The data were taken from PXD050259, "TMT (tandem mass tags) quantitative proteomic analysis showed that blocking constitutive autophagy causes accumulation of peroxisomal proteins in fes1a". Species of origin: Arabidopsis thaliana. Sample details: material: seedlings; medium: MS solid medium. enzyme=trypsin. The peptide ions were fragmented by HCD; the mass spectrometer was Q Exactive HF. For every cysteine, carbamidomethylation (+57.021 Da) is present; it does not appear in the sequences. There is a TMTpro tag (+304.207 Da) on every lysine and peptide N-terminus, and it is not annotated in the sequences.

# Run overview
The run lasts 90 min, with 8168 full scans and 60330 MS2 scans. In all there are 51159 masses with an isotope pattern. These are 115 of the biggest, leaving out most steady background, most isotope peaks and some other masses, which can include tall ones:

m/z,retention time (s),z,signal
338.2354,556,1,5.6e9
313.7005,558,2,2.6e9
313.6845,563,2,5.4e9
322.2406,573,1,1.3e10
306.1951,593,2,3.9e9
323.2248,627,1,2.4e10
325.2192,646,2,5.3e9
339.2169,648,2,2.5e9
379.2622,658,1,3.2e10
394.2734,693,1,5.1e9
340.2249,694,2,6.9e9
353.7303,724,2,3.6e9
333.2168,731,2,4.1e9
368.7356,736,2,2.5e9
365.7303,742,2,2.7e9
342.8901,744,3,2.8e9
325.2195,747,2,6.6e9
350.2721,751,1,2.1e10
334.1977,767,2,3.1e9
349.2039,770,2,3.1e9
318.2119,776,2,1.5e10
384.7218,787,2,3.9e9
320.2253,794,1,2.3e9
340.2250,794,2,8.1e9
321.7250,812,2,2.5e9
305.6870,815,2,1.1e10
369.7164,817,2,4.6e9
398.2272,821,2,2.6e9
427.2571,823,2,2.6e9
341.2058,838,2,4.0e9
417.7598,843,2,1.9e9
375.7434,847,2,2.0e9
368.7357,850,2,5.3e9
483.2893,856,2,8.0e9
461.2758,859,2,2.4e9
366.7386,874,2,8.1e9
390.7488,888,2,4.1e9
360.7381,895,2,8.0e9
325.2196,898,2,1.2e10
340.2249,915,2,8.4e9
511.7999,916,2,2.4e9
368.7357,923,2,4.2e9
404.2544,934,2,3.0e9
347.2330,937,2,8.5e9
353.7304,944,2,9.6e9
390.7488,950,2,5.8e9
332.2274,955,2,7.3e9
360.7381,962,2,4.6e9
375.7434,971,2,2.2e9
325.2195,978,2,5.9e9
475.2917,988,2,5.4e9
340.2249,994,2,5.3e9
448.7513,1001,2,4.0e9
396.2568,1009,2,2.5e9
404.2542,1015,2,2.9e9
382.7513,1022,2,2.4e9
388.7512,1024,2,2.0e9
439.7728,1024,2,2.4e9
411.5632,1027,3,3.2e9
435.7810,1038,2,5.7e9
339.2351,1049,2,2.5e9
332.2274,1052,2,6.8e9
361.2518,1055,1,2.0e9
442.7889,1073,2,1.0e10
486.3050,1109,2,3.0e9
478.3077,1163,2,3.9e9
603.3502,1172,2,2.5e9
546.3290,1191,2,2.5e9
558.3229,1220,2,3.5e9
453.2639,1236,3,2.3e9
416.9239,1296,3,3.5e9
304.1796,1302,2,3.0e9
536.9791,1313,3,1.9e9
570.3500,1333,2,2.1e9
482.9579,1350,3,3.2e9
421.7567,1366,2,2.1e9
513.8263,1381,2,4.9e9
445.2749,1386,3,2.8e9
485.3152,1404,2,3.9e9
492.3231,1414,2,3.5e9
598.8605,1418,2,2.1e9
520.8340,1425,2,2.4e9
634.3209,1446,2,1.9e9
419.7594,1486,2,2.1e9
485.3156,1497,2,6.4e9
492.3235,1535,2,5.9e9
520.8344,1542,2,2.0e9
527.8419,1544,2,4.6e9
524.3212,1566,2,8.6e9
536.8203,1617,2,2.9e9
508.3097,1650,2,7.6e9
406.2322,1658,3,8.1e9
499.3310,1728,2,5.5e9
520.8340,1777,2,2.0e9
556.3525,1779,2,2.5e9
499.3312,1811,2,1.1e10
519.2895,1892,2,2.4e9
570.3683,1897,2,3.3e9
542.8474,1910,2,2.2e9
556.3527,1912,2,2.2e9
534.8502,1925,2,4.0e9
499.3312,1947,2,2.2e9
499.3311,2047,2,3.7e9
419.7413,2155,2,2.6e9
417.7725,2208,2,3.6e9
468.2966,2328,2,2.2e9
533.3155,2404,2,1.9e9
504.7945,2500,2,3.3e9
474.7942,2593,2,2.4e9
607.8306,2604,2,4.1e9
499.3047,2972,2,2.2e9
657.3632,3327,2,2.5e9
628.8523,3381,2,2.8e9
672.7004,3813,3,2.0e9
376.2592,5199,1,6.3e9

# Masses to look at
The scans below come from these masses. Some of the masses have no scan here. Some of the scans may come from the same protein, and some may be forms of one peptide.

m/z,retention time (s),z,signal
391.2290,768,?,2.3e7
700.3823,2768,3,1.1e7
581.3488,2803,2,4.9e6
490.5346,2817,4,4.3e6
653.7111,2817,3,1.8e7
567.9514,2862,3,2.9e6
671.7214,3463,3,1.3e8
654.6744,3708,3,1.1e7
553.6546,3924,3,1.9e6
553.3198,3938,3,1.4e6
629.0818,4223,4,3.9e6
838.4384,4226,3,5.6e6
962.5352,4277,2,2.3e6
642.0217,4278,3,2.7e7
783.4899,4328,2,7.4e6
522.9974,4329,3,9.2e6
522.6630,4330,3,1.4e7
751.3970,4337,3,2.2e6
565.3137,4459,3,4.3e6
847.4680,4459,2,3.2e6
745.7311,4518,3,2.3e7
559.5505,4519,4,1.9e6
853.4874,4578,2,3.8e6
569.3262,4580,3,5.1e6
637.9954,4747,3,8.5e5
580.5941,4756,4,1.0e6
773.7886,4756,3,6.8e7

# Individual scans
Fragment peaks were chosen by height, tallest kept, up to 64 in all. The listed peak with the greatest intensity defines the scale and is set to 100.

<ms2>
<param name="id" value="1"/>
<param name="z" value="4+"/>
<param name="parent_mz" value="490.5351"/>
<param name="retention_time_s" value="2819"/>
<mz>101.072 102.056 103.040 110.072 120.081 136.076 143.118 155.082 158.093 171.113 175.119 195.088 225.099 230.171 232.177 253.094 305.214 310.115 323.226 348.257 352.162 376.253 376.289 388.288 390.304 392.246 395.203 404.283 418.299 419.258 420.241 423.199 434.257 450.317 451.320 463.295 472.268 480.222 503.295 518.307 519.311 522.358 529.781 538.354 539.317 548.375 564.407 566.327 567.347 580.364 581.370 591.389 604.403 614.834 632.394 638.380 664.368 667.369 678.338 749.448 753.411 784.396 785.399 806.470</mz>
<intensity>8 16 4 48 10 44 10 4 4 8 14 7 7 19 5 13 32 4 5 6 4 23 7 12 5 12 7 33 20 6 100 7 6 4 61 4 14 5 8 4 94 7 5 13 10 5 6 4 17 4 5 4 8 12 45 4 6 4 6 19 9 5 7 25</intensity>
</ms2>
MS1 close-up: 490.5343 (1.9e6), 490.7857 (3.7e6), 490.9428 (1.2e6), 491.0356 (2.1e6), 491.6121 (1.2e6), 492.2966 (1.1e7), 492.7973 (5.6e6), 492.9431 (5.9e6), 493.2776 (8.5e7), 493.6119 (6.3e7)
Sequences that fit:
1. DVIVAVDHGPNSK: 99%
Source protein: Adenine nucleotide alpha hydrolases-like superfamily protein (RD2, Q94II5)
Fragment matches: immonium H = 110.07, internal VA-CO = 143.12, internal GP = 155.08, internal VA = 171.11, internal HG = 195.09, internal DH-CO = 225.10, internal DH = 253.09, tag ion = 305.21, internal DHG = 310.12, internal VDH = 352.16, a1 = 392.25, b1 = 420.24, internal AVDH = 423.20, y1 = 451.32, y6++ = 472.27, b2 = 519.31, y7++ = 529.78, y2 = 538.35, a3 = 604.40, y9++ = 614.83, b3 = 632.39, y10++ = 664.37, y4 = 749.45, y5 = 806.47

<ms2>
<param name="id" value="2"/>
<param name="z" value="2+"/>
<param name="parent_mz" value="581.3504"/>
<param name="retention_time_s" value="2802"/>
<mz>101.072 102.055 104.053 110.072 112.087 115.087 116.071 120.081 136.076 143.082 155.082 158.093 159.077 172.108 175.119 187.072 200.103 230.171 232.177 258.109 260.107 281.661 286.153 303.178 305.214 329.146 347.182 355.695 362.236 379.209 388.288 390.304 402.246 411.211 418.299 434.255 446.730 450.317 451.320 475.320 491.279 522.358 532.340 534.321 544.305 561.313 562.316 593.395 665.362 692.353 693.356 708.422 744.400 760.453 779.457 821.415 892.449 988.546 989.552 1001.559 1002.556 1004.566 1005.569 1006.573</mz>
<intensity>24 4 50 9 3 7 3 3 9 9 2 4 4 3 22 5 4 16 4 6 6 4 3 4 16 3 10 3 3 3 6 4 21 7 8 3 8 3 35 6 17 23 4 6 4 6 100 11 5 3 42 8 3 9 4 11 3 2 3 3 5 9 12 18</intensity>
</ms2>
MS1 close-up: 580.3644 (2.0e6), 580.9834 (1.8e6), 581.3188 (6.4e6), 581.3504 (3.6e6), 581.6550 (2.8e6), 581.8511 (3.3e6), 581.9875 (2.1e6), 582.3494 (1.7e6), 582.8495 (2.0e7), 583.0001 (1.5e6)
Sequences that fit:
1. LGIGDVQR: 90%
Source protein: Exocyst subunit Exo70 family protein (AT9943_LOCUS3864, A0A7G2E4G3)
Fragment matches: immonium Q = 101.07, immonium R-NH3 = 112.09, y1-NH3 = 158.09, y1 = 175.12, y2-NH3 = 286.15, y2 = 303.18, tag ion = 305.21, a1 = 390.30, y3 = 402.25, b1 = 418.30, b2 = 475.32, y7 = 744.40, b5 = 760.45
Probable second peptide in the scan: GEAMQAAADAAK, 3+, precursor 581.32. Ions: y1 = 451.32, b2 = 491.28, y2 = 522.36, b3 = 562.32, y3 = 593.40, b4 = 693.36, y4 = 708.42, y5 = 779.46, b5 = 821.42, b6 = 892.45

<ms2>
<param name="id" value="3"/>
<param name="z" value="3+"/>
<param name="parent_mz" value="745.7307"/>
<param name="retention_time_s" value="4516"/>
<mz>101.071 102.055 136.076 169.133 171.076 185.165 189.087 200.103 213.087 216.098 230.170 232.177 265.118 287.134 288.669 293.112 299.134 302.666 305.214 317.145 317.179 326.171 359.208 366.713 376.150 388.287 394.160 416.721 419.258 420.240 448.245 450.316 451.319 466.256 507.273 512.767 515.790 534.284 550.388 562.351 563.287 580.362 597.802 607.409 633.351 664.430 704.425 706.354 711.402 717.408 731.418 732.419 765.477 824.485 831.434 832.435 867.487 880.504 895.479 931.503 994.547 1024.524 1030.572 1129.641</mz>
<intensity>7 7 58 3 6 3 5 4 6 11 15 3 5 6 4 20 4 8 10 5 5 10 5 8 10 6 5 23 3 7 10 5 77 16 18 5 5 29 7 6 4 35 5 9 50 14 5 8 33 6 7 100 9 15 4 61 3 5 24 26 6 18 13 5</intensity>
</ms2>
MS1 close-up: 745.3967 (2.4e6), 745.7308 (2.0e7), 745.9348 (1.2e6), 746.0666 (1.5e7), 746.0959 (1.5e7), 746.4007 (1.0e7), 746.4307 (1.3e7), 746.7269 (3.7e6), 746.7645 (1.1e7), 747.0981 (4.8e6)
Sequences that fit:
1. NDVVYETSQALMEK: 99%
Source protein: Adenine nucleotide alpha hydrolases-like superfamily protein (RD2, Q94II5)
Fragment matches: immonium Q = 101.07, immonium E = 102.06, immonium Y = 136.08, internal TS-H2O = 171.08, internal TS = 189.09, internal QA = 200.10, internal SQ = 216.10, internal YE-CO = 265.12, internal SQA = 287.13, internal YE = 293.11, internal TSQ-H2O = 299.13, tag ion = 305.21, internal TSQ = 317.15, internal YET-H2O = 376.15, internal YET = 394.16, b1 = 419.26, y1 = 451.32, b2 = 534.28, y2-H2O = 562.35, y2 = 580.36, b3 = 633.35, a4 = 704.43, y3 = 711.40, b4 = 732.42, y4 = 824.49, a5 = 867.49, b5 = 895.48, b6 = 1024.52

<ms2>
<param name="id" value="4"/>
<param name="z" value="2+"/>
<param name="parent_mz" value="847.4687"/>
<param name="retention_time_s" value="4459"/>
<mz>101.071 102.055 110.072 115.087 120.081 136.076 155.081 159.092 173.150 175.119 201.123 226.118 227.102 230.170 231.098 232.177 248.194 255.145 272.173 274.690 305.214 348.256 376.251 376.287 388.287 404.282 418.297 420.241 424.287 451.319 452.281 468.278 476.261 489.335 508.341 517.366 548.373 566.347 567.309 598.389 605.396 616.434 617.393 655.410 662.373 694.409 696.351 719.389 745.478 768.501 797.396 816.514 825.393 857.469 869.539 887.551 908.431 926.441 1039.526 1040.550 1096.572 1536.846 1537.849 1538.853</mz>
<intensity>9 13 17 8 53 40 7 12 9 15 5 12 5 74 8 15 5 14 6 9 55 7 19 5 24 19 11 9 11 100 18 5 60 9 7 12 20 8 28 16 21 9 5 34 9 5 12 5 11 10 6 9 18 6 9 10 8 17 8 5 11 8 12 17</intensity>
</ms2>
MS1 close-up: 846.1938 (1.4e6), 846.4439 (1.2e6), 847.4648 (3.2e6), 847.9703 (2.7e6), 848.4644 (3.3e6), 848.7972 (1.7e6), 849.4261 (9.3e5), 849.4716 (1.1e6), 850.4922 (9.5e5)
Sequences that fit:
1. FDEETLGFK: 99%
Source protein: 3-ketoacyl-CoA synthase 10 (FDH, Q570B4)
Fragment matches: immonium E = 102.06, immonium F = 120.08, tag ion = 305.21, a1 = 424.29, y1 = 451.32, b1 = 452.28, b2 = 567.31, y2 = 598.39, y3 = 655.41, b3 = 696.35, a4 = 797.40, b4 = 825.39, y5 = 869.54, b5-H2O = 908.43, b5 = 926.44, b6 = 1039.53

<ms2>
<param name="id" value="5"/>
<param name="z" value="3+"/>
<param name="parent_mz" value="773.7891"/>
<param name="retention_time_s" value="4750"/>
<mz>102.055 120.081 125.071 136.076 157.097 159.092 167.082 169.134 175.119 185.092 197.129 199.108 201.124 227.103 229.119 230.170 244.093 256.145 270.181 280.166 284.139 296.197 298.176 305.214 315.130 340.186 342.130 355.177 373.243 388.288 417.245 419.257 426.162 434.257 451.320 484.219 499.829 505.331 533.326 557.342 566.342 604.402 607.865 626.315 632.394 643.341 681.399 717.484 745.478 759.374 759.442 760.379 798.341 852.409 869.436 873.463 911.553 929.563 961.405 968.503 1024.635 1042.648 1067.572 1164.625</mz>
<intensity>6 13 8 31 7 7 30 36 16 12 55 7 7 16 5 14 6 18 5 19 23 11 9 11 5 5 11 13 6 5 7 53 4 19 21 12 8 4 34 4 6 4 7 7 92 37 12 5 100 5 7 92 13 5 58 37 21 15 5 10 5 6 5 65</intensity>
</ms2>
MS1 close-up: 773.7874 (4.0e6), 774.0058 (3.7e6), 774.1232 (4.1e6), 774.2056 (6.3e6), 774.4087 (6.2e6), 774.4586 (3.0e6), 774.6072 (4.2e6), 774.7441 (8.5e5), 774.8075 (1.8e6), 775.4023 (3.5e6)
Sequences that fit:
1. EVVLPSLIPVVPEPELER: 99%
Source protein: Adenine nucleotide alpha hydrolases-like superfamily protein (RD2, Q94II5)
Fragment matches: immonium E = 102.06, internal PS-CO = 157.10, internal PS-H2O = 167.08, internal PV-CO = 169.13, y1 = 175.12, internal PS = 185.09, internal PV = 197.13, internal PE-CO = 199.11, internal SL = 201.12, internal PE = 227.10, internal LPS-H2O = 280.17, internal PVV = 296.20, internal LPS = 298.18, tag ion = 305.21, internal PEL = 340.19, y3 = 417.25, b1 = 434.26, a2 = 505.33, b2 = 533.33, a3 = 604.40, y5-NH3 = 626.32, b3 = 632.39, y5 = 643.34, a4 = 717.48, b4 = 745.48, y7-NH3 = 852.41, y7 = 869.44, b6-H2O = 911.55, b6 = 929.56, y8 = 968.50, b7-H2O = 1024.64, b7 = 1042.65, y9 = 1067.57, y10 = 1164.63

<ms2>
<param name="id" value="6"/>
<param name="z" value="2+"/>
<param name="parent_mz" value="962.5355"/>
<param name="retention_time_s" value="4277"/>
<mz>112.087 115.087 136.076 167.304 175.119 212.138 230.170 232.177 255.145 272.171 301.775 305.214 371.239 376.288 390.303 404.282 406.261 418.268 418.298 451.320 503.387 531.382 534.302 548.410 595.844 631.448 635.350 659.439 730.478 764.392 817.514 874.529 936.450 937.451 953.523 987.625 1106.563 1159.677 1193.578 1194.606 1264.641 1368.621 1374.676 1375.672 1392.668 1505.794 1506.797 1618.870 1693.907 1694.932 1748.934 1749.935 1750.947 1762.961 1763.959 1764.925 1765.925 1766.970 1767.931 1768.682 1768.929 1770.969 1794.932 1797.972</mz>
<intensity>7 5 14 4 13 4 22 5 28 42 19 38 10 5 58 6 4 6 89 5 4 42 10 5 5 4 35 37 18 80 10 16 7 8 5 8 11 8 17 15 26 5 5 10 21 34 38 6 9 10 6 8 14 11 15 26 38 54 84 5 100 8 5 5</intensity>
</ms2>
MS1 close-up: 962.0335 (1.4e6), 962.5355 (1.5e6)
Sequences that fit:
1. ILQASGIGDETYVPR via the M+1 peak: 99%
Source protein: 3-ketoacyl-CoA synthase 10 (FDH, Q570B4)
Fragment matches: immonium R-NH3 = 112.09, immonium Y = 136.08, y1 = 175.12, y2-NH3 = 255.15, y2 = 272.17, tag ion = 305.21, y3 = 371.24, a1 = 390.30, b1 = 418.30, a2 = 503.39, b2 = 531.38, y4 = 534.30, a3 = 631.45, y5 = 635.35, b3 = 659.44, b4 = 730.48, y6 = 764.39, b5 = 817.51, b6 = 874.53, y11 = 1193.58, y13 = 1392.67, b14 = 1748.93, b14 M+1 = 1749.94, b14 M+2 = 1750.95

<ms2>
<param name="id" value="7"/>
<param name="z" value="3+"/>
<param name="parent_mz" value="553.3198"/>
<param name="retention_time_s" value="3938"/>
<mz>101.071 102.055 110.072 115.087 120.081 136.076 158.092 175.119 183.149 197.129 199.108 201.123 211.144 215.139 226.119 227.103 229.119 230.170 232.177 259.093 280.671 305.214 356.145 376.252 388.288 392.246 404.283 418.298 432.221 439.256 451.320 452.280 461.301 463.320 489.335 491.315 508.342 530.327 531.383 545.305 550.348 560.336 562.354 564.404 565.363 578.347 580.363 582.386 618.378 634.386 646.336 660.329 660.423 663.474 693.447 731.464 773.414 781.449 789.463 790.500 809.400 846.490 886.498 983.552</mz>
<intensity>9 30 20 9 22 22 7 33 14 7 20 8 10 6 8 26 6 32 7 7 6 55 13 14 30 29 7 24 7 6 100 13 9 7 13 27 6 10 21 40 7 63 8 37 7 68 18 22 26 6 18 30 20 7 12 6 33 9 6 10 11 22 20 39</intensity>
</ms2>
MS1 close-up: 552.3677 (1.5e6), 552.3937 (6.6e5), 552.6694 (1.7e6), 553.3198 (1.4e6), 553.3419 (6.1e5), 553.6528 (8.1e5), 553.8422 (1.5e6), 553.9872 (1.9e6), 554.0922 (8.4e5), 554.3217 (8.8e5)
Sequences that fit:
1. SVSPPLIDLQER: 99%
Source protein: hypothetical protein (At1g15060, A0A384L9K6)
Fragment matches: immonium Q = 101.07, immonium E = 102.06, y1-NH3 = 158.09, y1 = 175.12, tag ion = 305.21, b1 = 392.25, y3 = 432.22, internal PLID = 439.26, a2 = 463.32, b2 = 491.32, y4 = 545.31, a3 = 550.35, b3-H2O = 560.34, b3 = 578.35, y5 = 660.33, y6 = 773.41, y7 = 886.50, y8 = 983.55

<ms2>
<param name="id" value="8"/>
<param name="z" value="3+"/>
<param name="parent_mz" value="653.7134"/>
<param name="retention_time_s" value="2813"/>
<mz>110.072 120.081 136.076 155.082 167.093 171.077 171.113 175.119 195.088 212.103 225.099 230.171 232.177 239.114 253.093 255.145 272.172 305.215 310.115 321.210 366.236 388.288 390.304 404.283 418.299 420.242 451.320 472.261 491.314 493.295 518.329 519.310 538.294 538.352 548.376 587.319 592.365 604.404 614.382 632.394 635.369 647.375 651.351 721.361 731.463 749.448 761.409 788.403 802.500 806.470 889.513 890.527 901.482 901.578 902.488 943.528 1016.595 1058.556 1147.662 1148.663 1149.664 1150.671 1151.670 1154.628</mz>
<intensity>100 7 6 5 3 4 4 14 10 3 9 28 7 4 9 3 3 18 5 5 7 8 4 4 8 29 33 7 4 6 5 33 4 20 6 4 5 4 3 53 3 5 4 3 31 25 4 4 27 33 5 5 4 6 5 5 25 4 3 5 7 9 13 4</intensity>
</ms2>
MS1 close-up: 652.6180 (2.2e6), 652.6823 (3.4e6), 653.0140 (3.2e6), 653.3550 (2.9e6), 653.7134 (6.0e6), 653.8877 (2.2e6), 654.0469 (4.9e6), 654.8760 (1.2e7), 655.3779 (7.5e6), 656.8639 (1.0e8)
The same neutral mass as scan 1, at another charge and at about the same time. The peaks in common include scan 1's b1, b2, b3, y1, y2, y4 and y5.
Sequences that fit:
1. DVIVAVDHGPNSK: 99%
Source protein: Adenine nucleotide alpha hydrolases-like superfamily protein (RD2, Q94II5)
Fragment matches: immonium H = 110.07, internal GP = 155.08, internal HG-CO = 167.09, internal VA = 171.11, internal HG = 195.09, internal PN = 212.10, internal DH-CO = 225.10, internal DH = 253.09, tag ion = 305.22, internal DHG = 310.12, b1 = 420.24, y1 = 451.32, a2 = 491.31, b2 = 519.31, y2 = 538.35, a3 = 604.40, b3-H2O = 614.38, b3 = 632.39, y3-NH3 = 635.37, b4 = 731.46, y4 = 749.45, b5 = 802.50, y5 = 806.47, y6 = 943.53, b7 = 1016.60, y7 = 1058.56

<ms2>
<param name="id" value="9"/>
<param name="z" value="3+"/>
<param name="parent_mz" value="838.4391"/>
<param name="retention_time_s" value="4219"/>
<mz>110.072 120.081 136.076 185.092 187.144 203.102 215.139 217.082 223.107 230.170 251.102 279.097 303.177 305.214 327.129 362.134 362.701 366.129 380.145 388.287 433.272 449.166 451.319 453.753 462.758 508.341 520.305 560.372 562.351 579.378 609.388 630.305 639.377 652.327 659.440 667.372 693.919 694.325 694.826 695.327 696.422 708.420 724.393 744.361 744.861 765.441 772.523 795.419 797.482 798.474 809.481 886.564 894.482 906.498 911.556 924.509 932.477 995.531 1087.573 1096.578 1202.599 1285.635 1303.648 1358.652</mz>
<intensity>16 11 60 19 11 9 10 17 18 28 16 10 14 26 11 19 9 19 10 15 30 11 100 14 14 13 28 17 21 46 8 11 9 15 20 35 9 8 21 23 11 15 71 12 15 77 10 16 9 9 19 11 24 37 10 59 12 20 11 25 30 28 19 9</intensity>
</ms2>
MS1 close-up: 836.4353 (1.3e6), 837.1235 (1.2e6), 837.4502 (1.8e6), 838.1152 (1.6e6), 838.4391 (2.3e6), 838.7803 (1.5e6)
Sequences that fit:
1. QSFGLSYDTITTEGEQK via the M+1 peak: 99%
Source protein: hypothetical protein (At5g39590, A0A178UH81)
Fragment matches: immonium F = 120.08, immonium Y = 136.08, internal TT-H2O = 185.09, internal TI-CO = 187.14, internal TT = 203.10, internal TI = 215.14, internal DT = 217.08, internal SY-CO = 223.11, internal SY = 251.10, internal YD = 279.10, tag ion = 305.21, internal YDT-H2O = 362.13, internal SYD = 366.13, internal YDT = 380.15, b1 = 433.27, y1 = 451.32, b2 = 520.31, y2-NH3 = 562.35, y2 = 579.38, a3 = 639.38, b3 = 667.37, y3 = 708.42, b4 = 724.39, y4 = 765.44, y5 = 894.48, b6-H2O = 906.50, b6 = 924.51, y6 = 995.53, b7 = 1087.57, y7 = 1096.58, b8 = 1202.60, b9-H2O = 1285.64, b9 = 1303.65

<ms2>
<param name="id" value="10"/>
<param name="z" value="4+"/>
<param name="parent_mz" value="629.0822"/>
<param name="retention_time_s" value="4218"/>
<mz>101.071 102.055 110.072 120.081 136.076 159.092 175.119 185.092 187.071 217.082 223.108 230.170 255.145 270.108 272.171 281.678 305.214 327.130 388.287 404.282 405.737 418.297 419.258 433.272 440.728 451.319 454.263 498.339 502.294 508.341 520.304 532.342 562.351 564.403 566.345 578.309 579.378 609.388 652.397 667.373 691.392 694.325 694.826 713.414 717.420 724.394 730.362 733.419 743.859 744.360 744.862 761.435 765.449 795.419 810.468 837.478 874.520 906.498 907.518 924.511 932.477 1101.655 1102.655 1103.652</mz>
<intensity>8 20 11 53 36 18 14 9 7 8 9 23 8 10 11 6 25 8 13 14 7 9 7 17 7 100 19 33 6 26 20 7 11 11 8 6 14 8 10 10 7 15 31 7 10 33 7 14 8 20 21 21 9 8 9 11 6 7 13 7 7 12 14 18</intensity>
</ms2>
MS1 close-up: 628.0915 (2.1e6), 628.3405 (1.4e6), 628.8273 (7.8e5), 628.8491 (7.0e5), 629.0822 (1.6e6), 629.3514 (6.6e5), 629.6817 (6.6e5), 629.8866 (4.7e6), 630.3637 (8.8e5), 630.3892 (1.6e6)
Sequences that fit:
1. QSFGLSYDTITTEGEQK via the M+1 peak: 99%
Source protein: hypothetical protein (At5g39590, A0A178UH81)
Fragment matches: immonium Q = 101.07, immonium E = 102.06, immonium F = 120.08, immonium Y = 136.08, y2-NH3++ = 281.68, tag ion = 305.21, b1 = 433.27, y1 = 451.32, b2-H2O = 502.29, b2 = 520.30, y2-NH3 = 562.35, y2 = 579.38, b3 = 667.37, y3-NH3 = 691.39, b4 = 724.39, y4 = 765.45, b5 = 837.48, b6-H2O = 906.50, b6 = 924.51

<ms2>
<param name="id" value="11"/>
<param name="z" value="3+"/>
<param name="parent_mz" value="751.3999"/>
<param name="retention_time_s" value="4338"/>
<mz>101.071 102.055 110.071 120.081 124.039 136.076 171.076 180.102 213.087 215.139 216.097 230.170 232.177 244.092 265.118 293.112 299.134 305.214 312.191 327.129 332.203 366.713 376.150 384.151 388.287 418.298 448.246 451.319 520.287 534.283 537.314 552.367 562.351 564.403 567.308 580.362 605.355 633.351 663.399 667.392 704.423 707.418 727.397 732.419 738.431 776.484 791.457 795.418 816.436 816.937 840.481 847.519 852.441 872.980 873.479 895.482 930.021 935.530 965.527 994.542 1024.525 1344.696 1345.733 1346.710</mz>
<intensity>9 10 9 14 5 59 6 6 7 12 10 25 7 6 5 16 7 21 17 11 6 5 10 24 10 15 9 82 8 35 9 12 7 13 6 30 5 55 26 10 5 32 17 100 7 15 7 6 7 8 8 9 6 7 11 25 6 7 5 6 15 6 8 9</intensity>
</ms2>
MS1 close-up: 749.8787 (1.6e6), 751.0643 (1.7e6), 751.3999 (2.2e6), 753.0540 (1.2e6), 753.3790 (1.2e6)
Sequences that fit:
1. NDVVYETSQALM[Oxidation]EK via the M+1 peak: 99%
Source protein: Adenine nucleotide alpha hydrolases-like superfamily protein (RD2, Q94II5)
Fragment matches: immonium Q = 101.07, immonium E = 102.06, immonium Y = 136.08, internal SQ = 216.10, internal YE-CO = 265.12, internal YE = 293.11, tag ion = 305.21, y1 = 451.32, y6++ = 520.29, b2 = 534.28, y2-H2O = 562.35, y2 = 580.36, a3 = 605.36, b3 = 633.35, y3-CH4SO = 663.40, a4 = 704.42, y3 = 727.40, b4 = 732.42, y4-CH4SO = 776.48, y4 = 840.48, y5-CH4SO = 847.52, b5 = 895.48, b6 = 1024.53

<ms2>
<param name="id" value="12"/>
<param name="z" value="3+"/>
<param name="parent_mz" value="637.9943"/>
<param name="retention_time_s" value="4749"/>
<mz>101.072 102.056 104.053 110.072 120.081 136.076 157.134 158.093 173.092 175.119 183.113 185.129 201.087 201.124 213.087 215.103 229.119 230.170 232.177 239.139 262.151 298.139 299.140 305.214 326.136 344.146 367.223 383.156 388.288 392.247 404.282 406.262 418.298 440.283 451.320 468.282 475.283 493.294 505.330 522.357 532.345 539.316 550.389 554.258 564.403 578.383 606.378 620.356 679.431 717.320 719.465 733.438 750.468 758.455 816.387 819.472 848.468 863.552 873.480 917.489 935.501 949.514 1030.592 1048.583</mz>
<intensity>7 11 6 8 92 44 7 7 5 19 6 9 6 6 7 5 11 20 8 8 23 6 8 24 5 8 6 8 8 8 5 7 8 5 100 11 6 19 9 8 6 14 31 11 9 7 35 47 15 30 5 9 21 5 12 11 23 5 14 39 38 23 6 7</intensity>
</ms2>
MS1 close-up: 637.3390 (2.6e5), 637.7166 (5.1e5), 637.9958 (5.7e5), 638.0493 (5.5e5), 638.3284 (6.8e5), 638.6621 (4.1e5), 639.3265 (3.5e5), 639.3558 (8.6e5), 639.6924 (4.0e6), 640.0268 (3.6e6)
Sequences that fit:
1. TSLLDDFVYYESR: 99%
Source protein: YTH domain-containing family protein (Q9LNG4)
Fragment matches: immonium E = 102.06, immonium F = 120.08, immonium Y = 136.08, y1-NH3 = 158.09, y1 = 175.12, y2 = 262.15, tag ion = 305.21, internal LDD = 344.15, b1 = 406.26, b2-H2O = 475.28, b2 = 493.29, y4 = 554.26, a3 = 578.38, b3 = 606.38, y5 = 717.32, b4 = 719.47, y6 = 816.39, b6 = 949.51
Probable second peptide in the scan: SLDLDSIIAEVK, 3+, precursor 637.71. Ions: y1 = 451.32, b2 = 505.33, y2 = 550.39, b3 = 620.36, y3 = 679.43, b4 = 733.44, y4 = 750.47, b5 = 848.47, y5 = 863.55, b6 = 935.50, b7 = 1048.58

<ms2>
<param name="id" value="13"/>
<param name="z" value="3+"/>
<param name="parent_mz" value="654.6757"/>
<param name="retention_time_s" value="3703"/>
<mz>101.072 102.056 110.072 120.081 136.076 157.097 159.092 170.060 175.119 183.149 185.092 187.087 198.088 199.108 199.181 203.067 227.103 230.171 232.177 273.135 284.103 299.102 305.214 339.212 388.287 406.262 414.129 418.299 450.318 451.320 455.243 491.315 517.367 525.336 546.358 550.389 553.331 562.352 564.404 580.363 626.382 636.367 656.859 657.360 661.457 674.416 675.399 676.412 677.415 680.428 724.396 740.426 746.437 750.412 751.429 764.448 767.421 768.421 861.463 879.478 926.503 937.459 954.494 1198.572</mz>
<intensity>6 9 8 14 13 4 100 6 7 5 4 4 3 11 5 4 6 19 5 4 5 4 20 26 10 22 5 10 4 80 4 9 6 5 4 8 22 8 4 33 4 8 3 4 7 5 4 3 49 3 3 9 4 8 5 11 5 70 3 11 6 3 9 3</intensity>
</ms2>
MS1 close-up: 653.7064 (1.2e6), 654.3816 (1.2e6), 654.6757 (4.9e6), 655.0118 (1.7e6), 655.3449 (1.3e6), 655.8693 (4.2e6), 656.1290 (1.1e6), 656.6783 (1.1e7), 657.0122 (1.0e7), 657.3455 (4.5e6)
Sequences that fit:
1. TFTNWEDSPEK: 99%
Source protein: hypothetical protein (At5g39590, A0A178UH81)
Fragment matches: immonium E = 102.06, immonium F = 120.08, internal SP-CO = 157.10, immonium W = 159.09, internal SP = 185.09, internal PE-CO = 199.11, internal DS = 203.07, internal PE = 227.10, tag ion = 305.21, y3++ = 339.21, b1 = 406.26, y1 = 451.32, a2 = 525.34, b2 = 553.33, y2-H2O = 562.35, y2 = 580.36, a3 = 626.38, b3-H2O = 636.37, y3 = 677.42, a4 = 740.43, y4-H2O = 746.44, b4-H2O = 750.41, y4 = 764.45, b4 = 768.42, y5-H2O = 861.46, y5 = 879.48, a5 = 926.50, b5 = 954.49, b7 = 1198.57

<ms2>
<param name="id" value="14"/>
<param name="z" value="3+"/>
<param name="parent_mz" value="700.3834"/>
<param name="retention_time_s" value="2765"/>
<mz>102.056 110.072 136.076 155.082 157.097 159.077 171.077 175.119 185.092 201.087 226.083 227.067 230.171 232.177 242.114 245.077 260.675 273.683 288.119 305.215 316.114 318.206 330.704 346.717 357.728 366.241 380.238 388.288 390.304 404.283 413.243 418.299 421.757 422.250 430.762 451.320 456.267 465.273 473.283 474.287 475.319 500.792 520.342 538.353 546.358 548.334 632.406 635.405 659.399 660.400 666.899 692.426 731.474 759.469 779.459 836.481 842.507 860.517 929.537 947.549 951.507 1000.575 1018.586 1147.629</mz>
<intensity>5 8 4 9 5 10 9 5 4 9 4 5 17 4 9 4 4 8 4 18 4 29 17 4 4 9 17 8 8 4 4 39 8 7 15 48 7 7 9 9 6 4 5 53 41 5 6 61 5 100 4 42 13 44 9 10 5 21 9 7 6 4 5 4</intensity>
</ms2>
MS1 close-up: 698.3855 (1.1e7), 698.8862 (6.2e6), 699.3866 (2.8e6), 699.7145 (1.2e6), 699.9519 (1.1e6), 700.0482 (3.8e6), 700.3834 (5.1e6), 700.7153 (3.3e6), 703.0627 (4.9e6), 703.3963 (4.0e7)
Sequences that fit:
1. LQNVTSAEDGSGPSK via the M+1 peak: 99%
Source protein: hypothetical protein (At5g39590, A0A178UH81)
Fragment matches: immonium E = 102.06, internal GP = 155.08, internal PS-CO = 157.10, internal SA = 159.08, internal PS = 185.09, internal AE = 201.09, internal ED-H2O = 227.07, internal SGP = 242.11, internal ED = 245.08, y2-H2O++ = 260.68, internal SAE = 288.12, tag ion = 305.22, internal AED = 316.11, y3++ = 318.21, y4++ = 346.72, a1 = 390.30, b1 = 418.30, y1 = 451.32, y2-H2O = 520.34, y2 = 538.35, b2 = 546.36, a3 = 632.41, y3 = 635.41, b3 = 660.40, y4 = 692.43, a4 = 731.47, b4 = 759.47, y5 = 779.46, y6 = 836.48, b5-H2O = 842.51, b5 = 860.52, b6-H2O = 929.54, b6 = 947.55, y7 = 951.51, b7-H2O = 1000.58, b7 = 1018.59, b8 = 1147.63

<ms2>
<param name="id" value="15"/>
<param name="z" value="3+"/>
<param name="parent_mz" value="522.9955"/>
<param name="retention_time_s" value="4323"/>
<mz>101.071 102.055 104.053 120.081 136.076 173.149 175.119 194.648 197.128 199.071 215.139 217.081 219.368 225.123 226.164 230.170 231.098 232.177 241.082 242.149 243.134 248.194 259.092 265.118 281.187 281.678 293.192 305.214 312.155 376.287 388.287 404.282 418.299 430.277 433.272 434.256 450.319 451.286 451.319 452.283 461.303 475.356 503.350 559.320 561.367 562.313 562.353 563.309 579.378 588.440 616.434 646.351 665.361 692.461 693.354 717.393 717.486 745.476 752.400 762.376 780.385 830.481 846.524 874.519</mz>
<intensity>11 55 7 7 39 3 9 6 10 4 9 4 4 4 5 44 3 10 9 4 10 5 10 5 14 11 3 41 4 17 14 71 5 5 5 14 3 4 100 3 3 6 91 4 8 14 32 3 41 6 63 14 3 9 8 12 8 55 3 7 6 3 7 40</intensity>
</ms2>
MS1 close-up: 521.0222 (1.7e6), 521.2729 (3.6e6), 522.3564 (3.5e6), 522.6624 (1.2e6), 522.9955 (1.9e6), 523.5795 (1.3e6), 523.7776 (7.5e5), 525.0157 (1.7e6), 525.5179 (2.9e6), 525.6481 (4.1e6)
Sequences that fit:
1. VVLEELQK via the M+1 peak: 99%
Source protein: 3-ketoacyl-CoA synthase 10 (FDH, Q570B4)
Fragment matches: immonium Q = 101.07, immonium E = 102.06, internal LE-CO = 215.14, internal LE-H2O = 225.12, y1++ = 226.16, internal EE-CO = 231.10, internal EE-H2O = 241.08, internal LQ = 242.15, internal LE = 243.13, internal EE = 259.09, y2-NH3++ = 281.68, tag ion = 305.21, a1 = 376.29, b1 = 404.28, y1 = 451.32, a2 = 475.36, b2 = 503.35, y2-H2O = 561.37, y2-NH3 = 562.35, y2 = 579.38, a3 = 588.44, b3 = 616.43, y3 = 692.46, a4 = 717.49, b4 = 745.48, a5 = 846.52, b5 = 874.52

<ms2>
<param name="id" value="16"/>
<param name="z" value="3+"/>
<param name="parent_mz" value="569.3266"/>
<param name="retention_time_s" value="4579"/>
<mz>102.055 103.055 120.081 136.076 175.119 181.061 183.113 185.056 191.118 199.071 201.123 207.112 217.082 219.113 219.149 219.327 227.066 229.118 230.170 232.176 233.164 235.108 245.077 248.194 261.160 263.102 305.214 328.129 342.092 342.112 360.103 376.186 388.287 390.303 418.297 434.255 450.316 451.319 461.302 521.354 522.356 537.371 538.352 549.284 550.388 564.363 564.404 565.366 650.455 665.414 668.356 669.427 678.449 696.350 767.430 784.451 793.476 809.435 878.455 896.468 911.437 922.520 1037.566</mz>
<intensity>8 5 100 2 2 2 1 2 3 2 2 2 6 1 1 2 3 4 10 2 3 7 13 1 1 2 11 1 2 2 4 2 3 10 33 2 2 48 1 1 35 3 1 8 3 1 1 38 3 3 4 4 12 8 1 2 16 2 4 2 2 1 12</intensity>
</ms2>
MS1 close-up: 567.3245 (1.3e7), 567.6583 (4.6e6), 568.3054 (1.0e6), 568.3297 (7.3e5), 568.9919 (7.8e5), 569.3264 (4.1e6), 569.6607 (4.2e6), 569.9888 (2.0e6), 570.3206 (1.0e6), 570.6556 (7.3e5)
Sequences that fit:
1. IFIDEDFAK: 99%
Source protein: hypothetical protein (At5g39590, A0A178UH81)
Fragment matches: immonium E = 102.06, immonium F = 120.08, internal FA-CO = 191.12, internal ID-CO = 201.12, internal DE-CO = 217.08, internal FA = 219.11, internal DE-H2O = 227.07, internal ID = 229.12, internal FI-CO = 233.16, internal DF-CO = 235.11, internal DE = 245.08, internal FI = 261.16, internal DF = 263.10, tag ion = 305.21, internal DED-H2O = 342.09, internal DED = 360.10, internal FID = 376.19, a1 = 390.30, b1 = 418.30, y1 = 451.32, y2 = 522.36, a2 = 537.37, b2 = 565.37, a3 = 650.46, y3 = 669.43, b3 = 678.45, y4-NH3 = 767.43, y4 = 784.45, b4 = 793.48, y5-NH3 = 896.47, b5 = 922.52

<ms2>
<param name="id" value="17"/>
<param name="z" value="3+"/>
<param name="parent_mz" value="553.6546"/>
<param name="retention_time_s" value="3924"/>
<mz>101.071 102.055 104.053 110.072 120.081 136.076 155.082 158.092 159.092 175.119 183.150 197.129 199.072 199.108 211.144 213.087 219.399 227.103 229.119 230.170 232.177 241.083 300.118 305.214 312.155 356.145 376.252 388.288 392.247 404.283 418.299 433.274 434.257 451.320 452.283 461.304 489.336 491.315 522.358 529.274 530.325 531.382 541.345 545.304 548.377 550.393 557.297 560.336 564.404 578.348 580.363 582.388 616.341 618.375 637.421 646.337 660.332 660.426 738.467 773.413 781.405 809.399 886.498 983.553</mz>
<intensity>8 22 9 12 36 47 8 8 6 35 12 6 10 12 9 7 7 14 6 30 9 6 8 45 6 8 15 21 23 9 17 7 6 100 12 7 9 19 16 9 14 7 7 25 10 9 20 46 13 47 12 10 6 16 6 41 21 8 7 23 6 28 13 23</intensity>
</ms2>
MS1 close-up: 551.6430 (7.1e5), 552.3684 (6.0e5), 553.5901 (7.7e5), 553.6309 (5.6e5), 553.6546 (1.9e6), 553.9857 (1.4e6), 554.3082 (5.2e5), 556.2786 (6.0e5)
Sequences that fit:
1. SVSPPLIDLQER via the M+1 peak: 99%
Source protein: hypothetical protein (At1g15060, A0A384L9K6)
Fragment matches: immonium Q = 101.07, immonium E = 102.06, y1-NH3 = 158.09, y1 = 175.12, tag ion = 305.21, b1 = 392.25, b2 = 491.32, y4 = 545.30, b3-H2O = 560.34, b3 = 578.35, y5 = 660.33, y6 = 773.41, y7 = 886.50, y8 = 983.55

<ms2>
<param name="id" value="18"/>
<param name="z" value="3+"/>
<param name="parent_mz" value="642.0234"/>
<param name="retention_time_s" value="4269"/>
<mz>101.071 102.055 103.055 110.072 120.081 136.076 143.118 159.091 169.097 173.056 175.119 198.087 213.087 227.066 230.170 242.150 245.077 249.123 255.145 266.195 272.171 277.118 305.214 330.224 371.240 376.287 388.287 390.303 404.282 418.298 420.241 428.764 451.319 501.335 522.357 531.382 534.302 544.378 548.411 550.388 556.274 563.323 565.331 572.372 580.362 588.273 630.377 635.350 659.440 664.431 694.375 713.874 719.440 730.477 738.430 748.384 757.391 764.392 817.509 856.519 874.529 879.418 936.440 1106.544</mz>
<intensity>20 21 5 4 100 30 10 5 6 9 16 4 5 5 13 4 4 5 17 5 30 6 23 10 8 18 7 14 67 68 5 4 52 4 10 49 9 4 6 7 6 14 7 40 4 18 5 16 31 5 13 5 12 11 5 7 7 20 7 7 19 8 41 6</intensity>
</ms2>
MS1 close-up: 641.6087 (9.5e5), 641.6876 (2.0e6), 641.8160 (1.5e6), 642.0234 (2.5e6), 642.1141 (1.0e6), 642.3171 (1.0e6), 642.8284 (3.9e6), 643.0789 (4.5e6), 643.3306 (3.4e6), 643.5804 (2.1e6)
Sequences that fit:
1. ILQASGIGDETYVPR via the M+1 peak: 99%
Source protein: 3-ketoacyl-CoA synthase 10 (FDH, Q570B4)
Fragment matches: immonium Q = 101.07, immonium E = 102.06, immonium Y = 136.08, internal GD = 173.06, y1 = 175.12, internal DE-H2O = 227.07, internal LQ = 242.15, internal DE = 245.08, y2-NH3 = 255.15, y2 = 272.17, tag ion = 305.21, y3 = 371.24, a1 = 390.30, b1 = 418.30, b2 = 531.38, y4 = 534.30, y5 = 635.35, b3 = 659.44, b4 = 730.48, y6 = 764.39, b5 = 817.51, b6-H2O = 856.52, b6 = 874.53, y7 = 879.42, y8 = 936.44, y10 = 1106.54

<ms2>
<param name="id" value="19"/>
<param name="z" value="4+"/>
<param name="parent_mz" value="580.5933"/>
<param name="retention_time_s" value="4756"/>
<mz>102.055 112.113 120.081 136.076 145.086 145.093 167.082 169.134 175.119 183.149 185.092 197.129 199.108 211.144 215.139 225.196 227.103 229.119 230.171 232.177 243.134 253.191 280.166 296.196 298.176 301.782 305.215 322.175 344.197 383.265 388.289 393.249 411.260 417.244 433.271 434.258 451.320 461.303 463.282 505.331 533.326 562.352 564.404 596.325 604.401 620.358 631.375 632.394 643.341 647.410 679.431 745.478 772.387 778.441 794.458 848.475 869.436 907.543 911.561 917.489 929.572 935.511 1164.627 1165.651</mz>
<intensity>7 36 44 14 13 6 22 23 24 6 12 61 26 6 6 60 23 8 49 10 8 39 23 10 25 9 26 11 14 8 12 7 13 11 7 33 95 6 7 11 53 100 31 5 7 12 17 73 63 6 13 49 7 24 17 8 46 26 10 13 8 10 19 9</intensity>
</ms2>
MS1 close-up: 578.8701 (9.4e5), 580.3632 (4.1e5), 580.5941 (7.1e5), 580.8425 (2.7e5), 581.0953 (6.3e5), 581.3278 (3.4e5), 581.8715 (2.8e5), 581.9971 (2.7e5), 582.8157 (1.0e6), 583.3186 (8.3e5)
The same neutral mass as scan 5, at another charge and at about the same time. The peaks in common include scan 5's b3, b4, b6, y1, y3, y5, y7 and y10.
Sequences that fit:
1. EVVLPSLIPVVPEPELER: 99%
Source protein: Adenine nucleotide alpha hydrolases-like superfamily protein (RD2, Q94II5)
Fragment matches: immonium E = 102.06, y1 = 175.12, internal LPS-H2O = 280.17, internal PVV = 296.20, internal LPS = 298.18, tag ion = 305.22, y5++ = 322.18, internal PVVP = 393.25, internal LPSL = 411.26, y3 = 417.24, b1 = 434.26, a2 = 505.33, b2 = 533.33, a3 = 604.40, b3 = 632.39, y5 = 643.34, b4 = 745.48, y6 = 772.39, y7 = 869.44, b6-H2O = 911.56, b6 = 929.57, y10 = 1164.63

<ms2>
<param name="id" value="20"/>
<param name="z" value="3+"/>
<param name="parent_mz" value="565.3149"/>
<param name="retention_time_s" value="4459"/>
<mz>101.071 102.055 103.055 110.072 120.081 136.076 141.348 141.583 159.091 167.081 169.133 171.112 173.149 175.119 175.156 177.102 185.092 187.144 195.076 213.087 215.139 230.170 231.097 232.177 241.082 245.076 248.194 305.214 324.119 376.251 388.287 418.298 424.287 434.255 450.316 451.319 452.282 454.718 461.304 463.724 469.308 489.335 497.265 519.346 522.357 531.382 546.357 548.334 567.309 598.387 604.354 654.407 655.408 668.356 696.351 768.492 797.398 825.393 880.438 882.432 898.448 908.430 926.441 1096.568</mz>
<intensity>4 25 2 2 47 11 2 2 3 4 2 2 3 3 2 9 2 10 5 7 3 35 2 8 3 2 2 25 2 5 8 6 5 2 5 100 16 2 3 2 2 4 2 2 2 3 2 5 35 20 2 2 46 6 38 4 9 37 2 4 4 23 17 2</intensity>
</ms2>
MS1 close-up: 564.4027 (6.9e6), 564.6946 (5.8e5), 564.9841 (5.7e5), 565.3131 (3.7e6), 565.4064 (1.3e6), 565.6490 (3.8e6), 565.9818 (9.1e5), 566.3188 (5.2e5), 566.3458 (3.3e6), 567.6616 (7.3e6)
Same neutral mass as scan 4, in a different charge state and at about the same time. The peaks in common include that scan's b1, b2, b3, b4, b5, y1, y2 and y3.
Sequences that fit:
1. FDEETLGFK: 99%
Source protein: 3-ketoacyl-CoA synthase 10 (FDH, Q570B4)
Fragment matches: immonium E = 102.06, immonium F = 120.08, internal LG = 171.11, internal TL-CO = 187.14, internal ET-H2O = 213.09, internal TL = 215.14, internal ET = 231.10, internal DE = 245.08, tag ion = 305.21, a1 = 424.29, y1 = 451.32, b1 = 452.28, b2 = 567.31, y2 = 598.39, y3 = 655.41, a3 = 668.36, b3 = 696.35, y4 = 768.49, a4 = 797.40, b4 = 825.39, a5 = 898.45, b5-H2O = 908.43, b5 = 926.44

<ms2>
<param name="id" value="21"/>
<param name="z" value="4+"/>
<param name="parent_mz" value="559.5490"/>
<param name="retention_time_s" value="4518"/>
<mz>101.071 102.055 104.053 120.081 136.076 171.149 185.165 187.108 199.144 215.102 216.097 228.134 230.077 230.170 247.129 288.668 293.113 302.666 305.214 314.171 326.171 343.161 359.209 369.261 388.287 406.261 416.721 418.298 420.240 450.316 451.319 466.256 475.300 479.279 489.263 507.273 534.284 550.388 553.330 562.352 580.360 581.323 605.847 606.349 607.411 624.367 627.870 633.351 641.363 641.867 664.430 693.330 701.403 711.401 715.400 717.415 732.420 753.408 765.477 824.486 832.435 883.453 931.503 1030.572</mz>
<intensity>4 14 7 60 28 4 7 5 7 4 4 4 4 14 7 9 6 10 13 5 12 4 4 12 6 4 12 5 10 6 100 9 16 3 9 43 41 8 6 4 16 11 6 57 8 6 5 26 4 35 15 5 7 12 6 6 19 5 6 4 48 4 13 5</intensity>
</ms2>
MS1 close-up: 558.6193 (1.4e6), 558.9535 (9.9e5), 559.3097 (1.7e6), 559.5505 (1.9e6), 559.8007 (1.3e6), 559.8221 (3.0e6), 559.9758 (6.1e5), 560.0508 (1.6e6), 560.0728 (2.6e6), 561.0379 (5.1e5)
The same neutral mass as scan 3, at another charge and at about the same time. Recurring here: that scan's b2, b3, b4, y1, y2, y3 and y4.
Sequences that fit:
1. NDVVYETSQALMEK: 99%
Source protein: Adenine nucleotide alpha hydrolases-like superfamily protein (RD2, Q94II5)
Fragment matches: immonium Q = 101.07, immonium E = 102.06, immonium M = 104.05, immonium Y = 136.08, tag ion = 305.21, internal DVV = 314.17, y1 = 451.32, b2 = 534.28, y2-H2O = 562.35, y2 = 580.36, b3 = 633.35, y3 = 711.40, b4-NH3 = 715.40, b4 = 732.42, y4 = 824.49
Probable second peptide in the scan: DSPLDVVVINDTGGVK, 4+, precursor 559.82. Ions: b2 = 507.27, y2 = 550.39, y3 = 607.41, y4 = 664.43, y5 = 765.48, b5 = 832.44, b6 = 931.50, b7 = 1030.57

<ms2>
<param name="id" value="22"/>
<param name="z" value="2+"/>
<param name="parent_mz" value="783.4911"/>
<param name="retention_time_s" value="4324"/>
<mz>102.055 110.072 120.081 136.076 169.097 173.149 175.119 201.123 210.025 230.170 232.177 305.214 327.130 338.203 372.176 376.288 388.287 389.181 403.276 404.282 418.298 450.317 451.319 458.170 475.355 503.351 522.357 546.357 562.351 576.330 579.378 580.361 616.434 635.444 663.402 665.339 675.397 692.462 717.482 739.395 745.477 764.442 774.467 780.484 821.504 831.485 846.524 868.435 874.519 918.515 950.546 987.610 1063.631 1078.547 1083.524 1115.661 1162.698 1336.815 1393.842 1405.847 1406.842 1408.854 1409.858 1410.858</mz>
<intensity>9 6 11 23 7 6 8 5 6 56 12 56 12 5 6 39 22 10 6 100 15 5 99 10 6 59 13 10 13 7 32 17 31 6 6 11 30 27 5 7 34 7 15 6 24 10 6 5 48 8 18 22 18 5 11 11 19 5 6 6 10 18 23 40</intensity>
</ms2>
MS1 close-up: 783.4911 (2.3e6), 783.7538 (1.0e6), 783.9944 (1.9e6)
Sequences that fit:
1. VVLEELQK: 99%
Source protein: 3-ketoacyl-CoA synthase 10 (FDH, Q570B4)
Fragment matches: immonium E = 102.06, tag ion = 305.21, internal LEE = 372.18, a1 = 376.29, b1 = 404.28, y1 = 451.32, a2 = 475.36, b2 = 503.35, y2-NH3 = 562.35, y2 = 579.38, b3 = 616.43, y3 = 692.46, a4 = 717.48, b4 = 745.48, y4 = 821.50, a5 = 846.52, b5 = 874.52, y5 = 950.55, b6 = 987.61, y6 = 1063.63, b7 = 1115.66, y7 = 1162.70

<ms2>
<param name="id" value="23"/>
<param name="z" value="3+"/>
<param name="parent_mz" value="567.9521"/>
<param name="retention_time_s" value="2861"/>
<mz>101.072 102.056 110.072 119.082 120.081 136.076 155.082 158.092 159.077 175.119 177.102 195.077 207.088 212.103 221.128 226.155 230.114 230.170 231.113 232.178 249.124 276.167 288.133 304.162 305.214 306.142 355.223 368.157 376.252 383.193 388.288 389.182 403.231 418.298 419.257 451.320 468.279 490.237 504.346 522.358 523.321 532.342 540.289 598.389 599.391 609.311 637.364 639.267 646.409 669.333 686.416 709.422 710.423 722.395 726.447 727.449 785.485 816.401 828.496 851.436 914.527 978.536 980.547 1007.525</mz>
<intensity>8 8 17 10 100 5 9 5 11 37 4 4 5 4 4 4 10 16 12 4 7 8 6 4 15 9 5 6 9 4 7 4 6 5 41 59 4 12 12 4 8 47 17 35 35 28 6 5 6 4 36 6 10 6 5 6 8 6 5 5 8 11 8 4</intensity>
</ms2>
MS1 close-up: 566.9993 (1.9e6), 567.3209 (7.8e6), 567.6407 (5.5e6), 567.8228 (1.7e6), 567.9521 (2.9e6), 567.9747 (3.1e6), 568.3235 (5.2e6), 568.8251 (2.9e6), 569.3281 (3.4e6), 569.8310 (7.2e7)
Sequences that fit:
1. AFNTM[Oxidation]FEEVHR via the M+1 peak: 80%
2. none of these: 20%
Source protein: Exocyst subunit Exo70 family protein (AT9943_LOCUS3864, A0A7G2E4G3), if the peptide is right
Fragment matches: immonium E = 102.06, immonium H = 110.07, immonium F = 120.08, y1-NH3 = 158.09, y1 = 175.12, tag ion = 305.21, b1 = 376.25, b2 = 523.32, y4 = 540.29, b3 = 637.36, y5 = 669.33, y6 = 816.40

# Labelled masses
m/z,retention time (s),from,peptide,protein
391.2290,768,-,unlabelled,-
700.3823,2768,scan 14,LQNVTSAEDGSGPSK via the M+1 peak,hypothetical protein (A0A178UH81)
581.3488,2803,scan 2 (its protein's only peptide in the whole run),LGIGDVQR,Exocyst subunit Exo70 family protein (A0A7G2E4G3) (rests on one peptide)
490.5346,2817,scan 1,DVIVAVDHGPNSK,RD2
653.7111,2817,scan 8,DVIVAVDHGPNSK,RD2
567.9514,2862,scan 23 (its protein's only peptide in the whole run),AFNTM[Oxidation]FEEVHR via the M+1 peak (uncertain),"Exocyst subunit Exo70 family protein (A0A7G2E4G3), if the peptide is right (rests on one peptide)"
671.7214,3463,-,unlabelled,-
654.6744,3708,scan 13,TFTNWEDSPEK,hypothetical protein (A0A178UH81)
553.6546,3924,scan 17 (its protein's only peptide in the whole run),SVSPPLIDLQER via the M+1 peak,hypothetical protein (A0A384L9K6) (rests on one peptide)
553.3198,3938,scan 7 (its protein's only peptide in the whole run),SVSPPLIDLQER,hypothetical protein (A0A384L9K6) (rests on one peptide)
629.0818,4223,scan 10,QSFGLSYDTITTEGEQK via the M+1 peak,hypothetical protein (A0A178UH81)
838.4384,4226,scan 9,QSFGLSYDTITTEGEQK via the M+1 peak,hypothetical protein (A0A178UH81)
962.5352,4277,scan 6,ILQASGIGDETYVPR via the M+1 peak,FDH
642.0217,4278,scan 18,ILQASGIGDETYVPR via the M+1 peak,FDH
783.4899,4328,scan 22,VVLEELQK,FDH
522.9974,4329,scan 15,VVLEELQK via the M+1 peak,FDH
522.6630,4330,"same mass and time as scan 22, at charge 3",VVLEELQK,FDH
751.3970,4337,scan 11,NDVVYETSQALM[Oxidation]EK via the M+1 peak,RD2
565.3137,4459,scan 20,FDEETLGFK,FDH
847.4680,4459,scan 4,FDEETLGFK,FDH
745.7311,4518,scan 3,NDVVYETSQALMEK,RD2
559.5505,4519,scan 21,NDVVYETSQALMEK,RD2
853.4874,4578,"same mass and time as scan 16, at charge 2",IFIDEDFAK,hypothetical protein (A0A178UH81)
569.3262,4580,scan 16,IFIDEDFAK,hypothetical protein (A0A178UH81)
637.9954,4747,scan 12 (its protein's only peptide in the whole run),TSLLDDFVYYESR,YTH domain-containing family protein (Q9LNG4) (rests on one peptide)
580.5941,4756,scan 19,EVVLPSLIPVVPEPELER,RD2
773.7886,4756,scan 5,EVVLPSLIPVVPEPELER,RD2

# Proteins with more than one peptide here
- Scans 1, 3, 5, 8, 11, 19 and 21: 3 peptides of Adenine nucleotide alpha hydrolases-like superfamily protein (RD2, Q94II5). These scans cover residues 14-31, 41-53 and 87-100 of its 193 residues.
- Scans 4, 6, 15, 18, 20 and 22: 3 peptides of 3-ketoacyl-CoA synthase 10 (FDH, Q570B4). These scans cover residues 152-160, 163-177 and 455-462 of its 550 residues.
- Scans 9, 10, 13, 14 and 16: 4 peptides of hypothetical protein (At5g39590, A0A178UH81). These scans cover residues 53-69, 252-266, 439-447 and 515-525 of its 542 residues.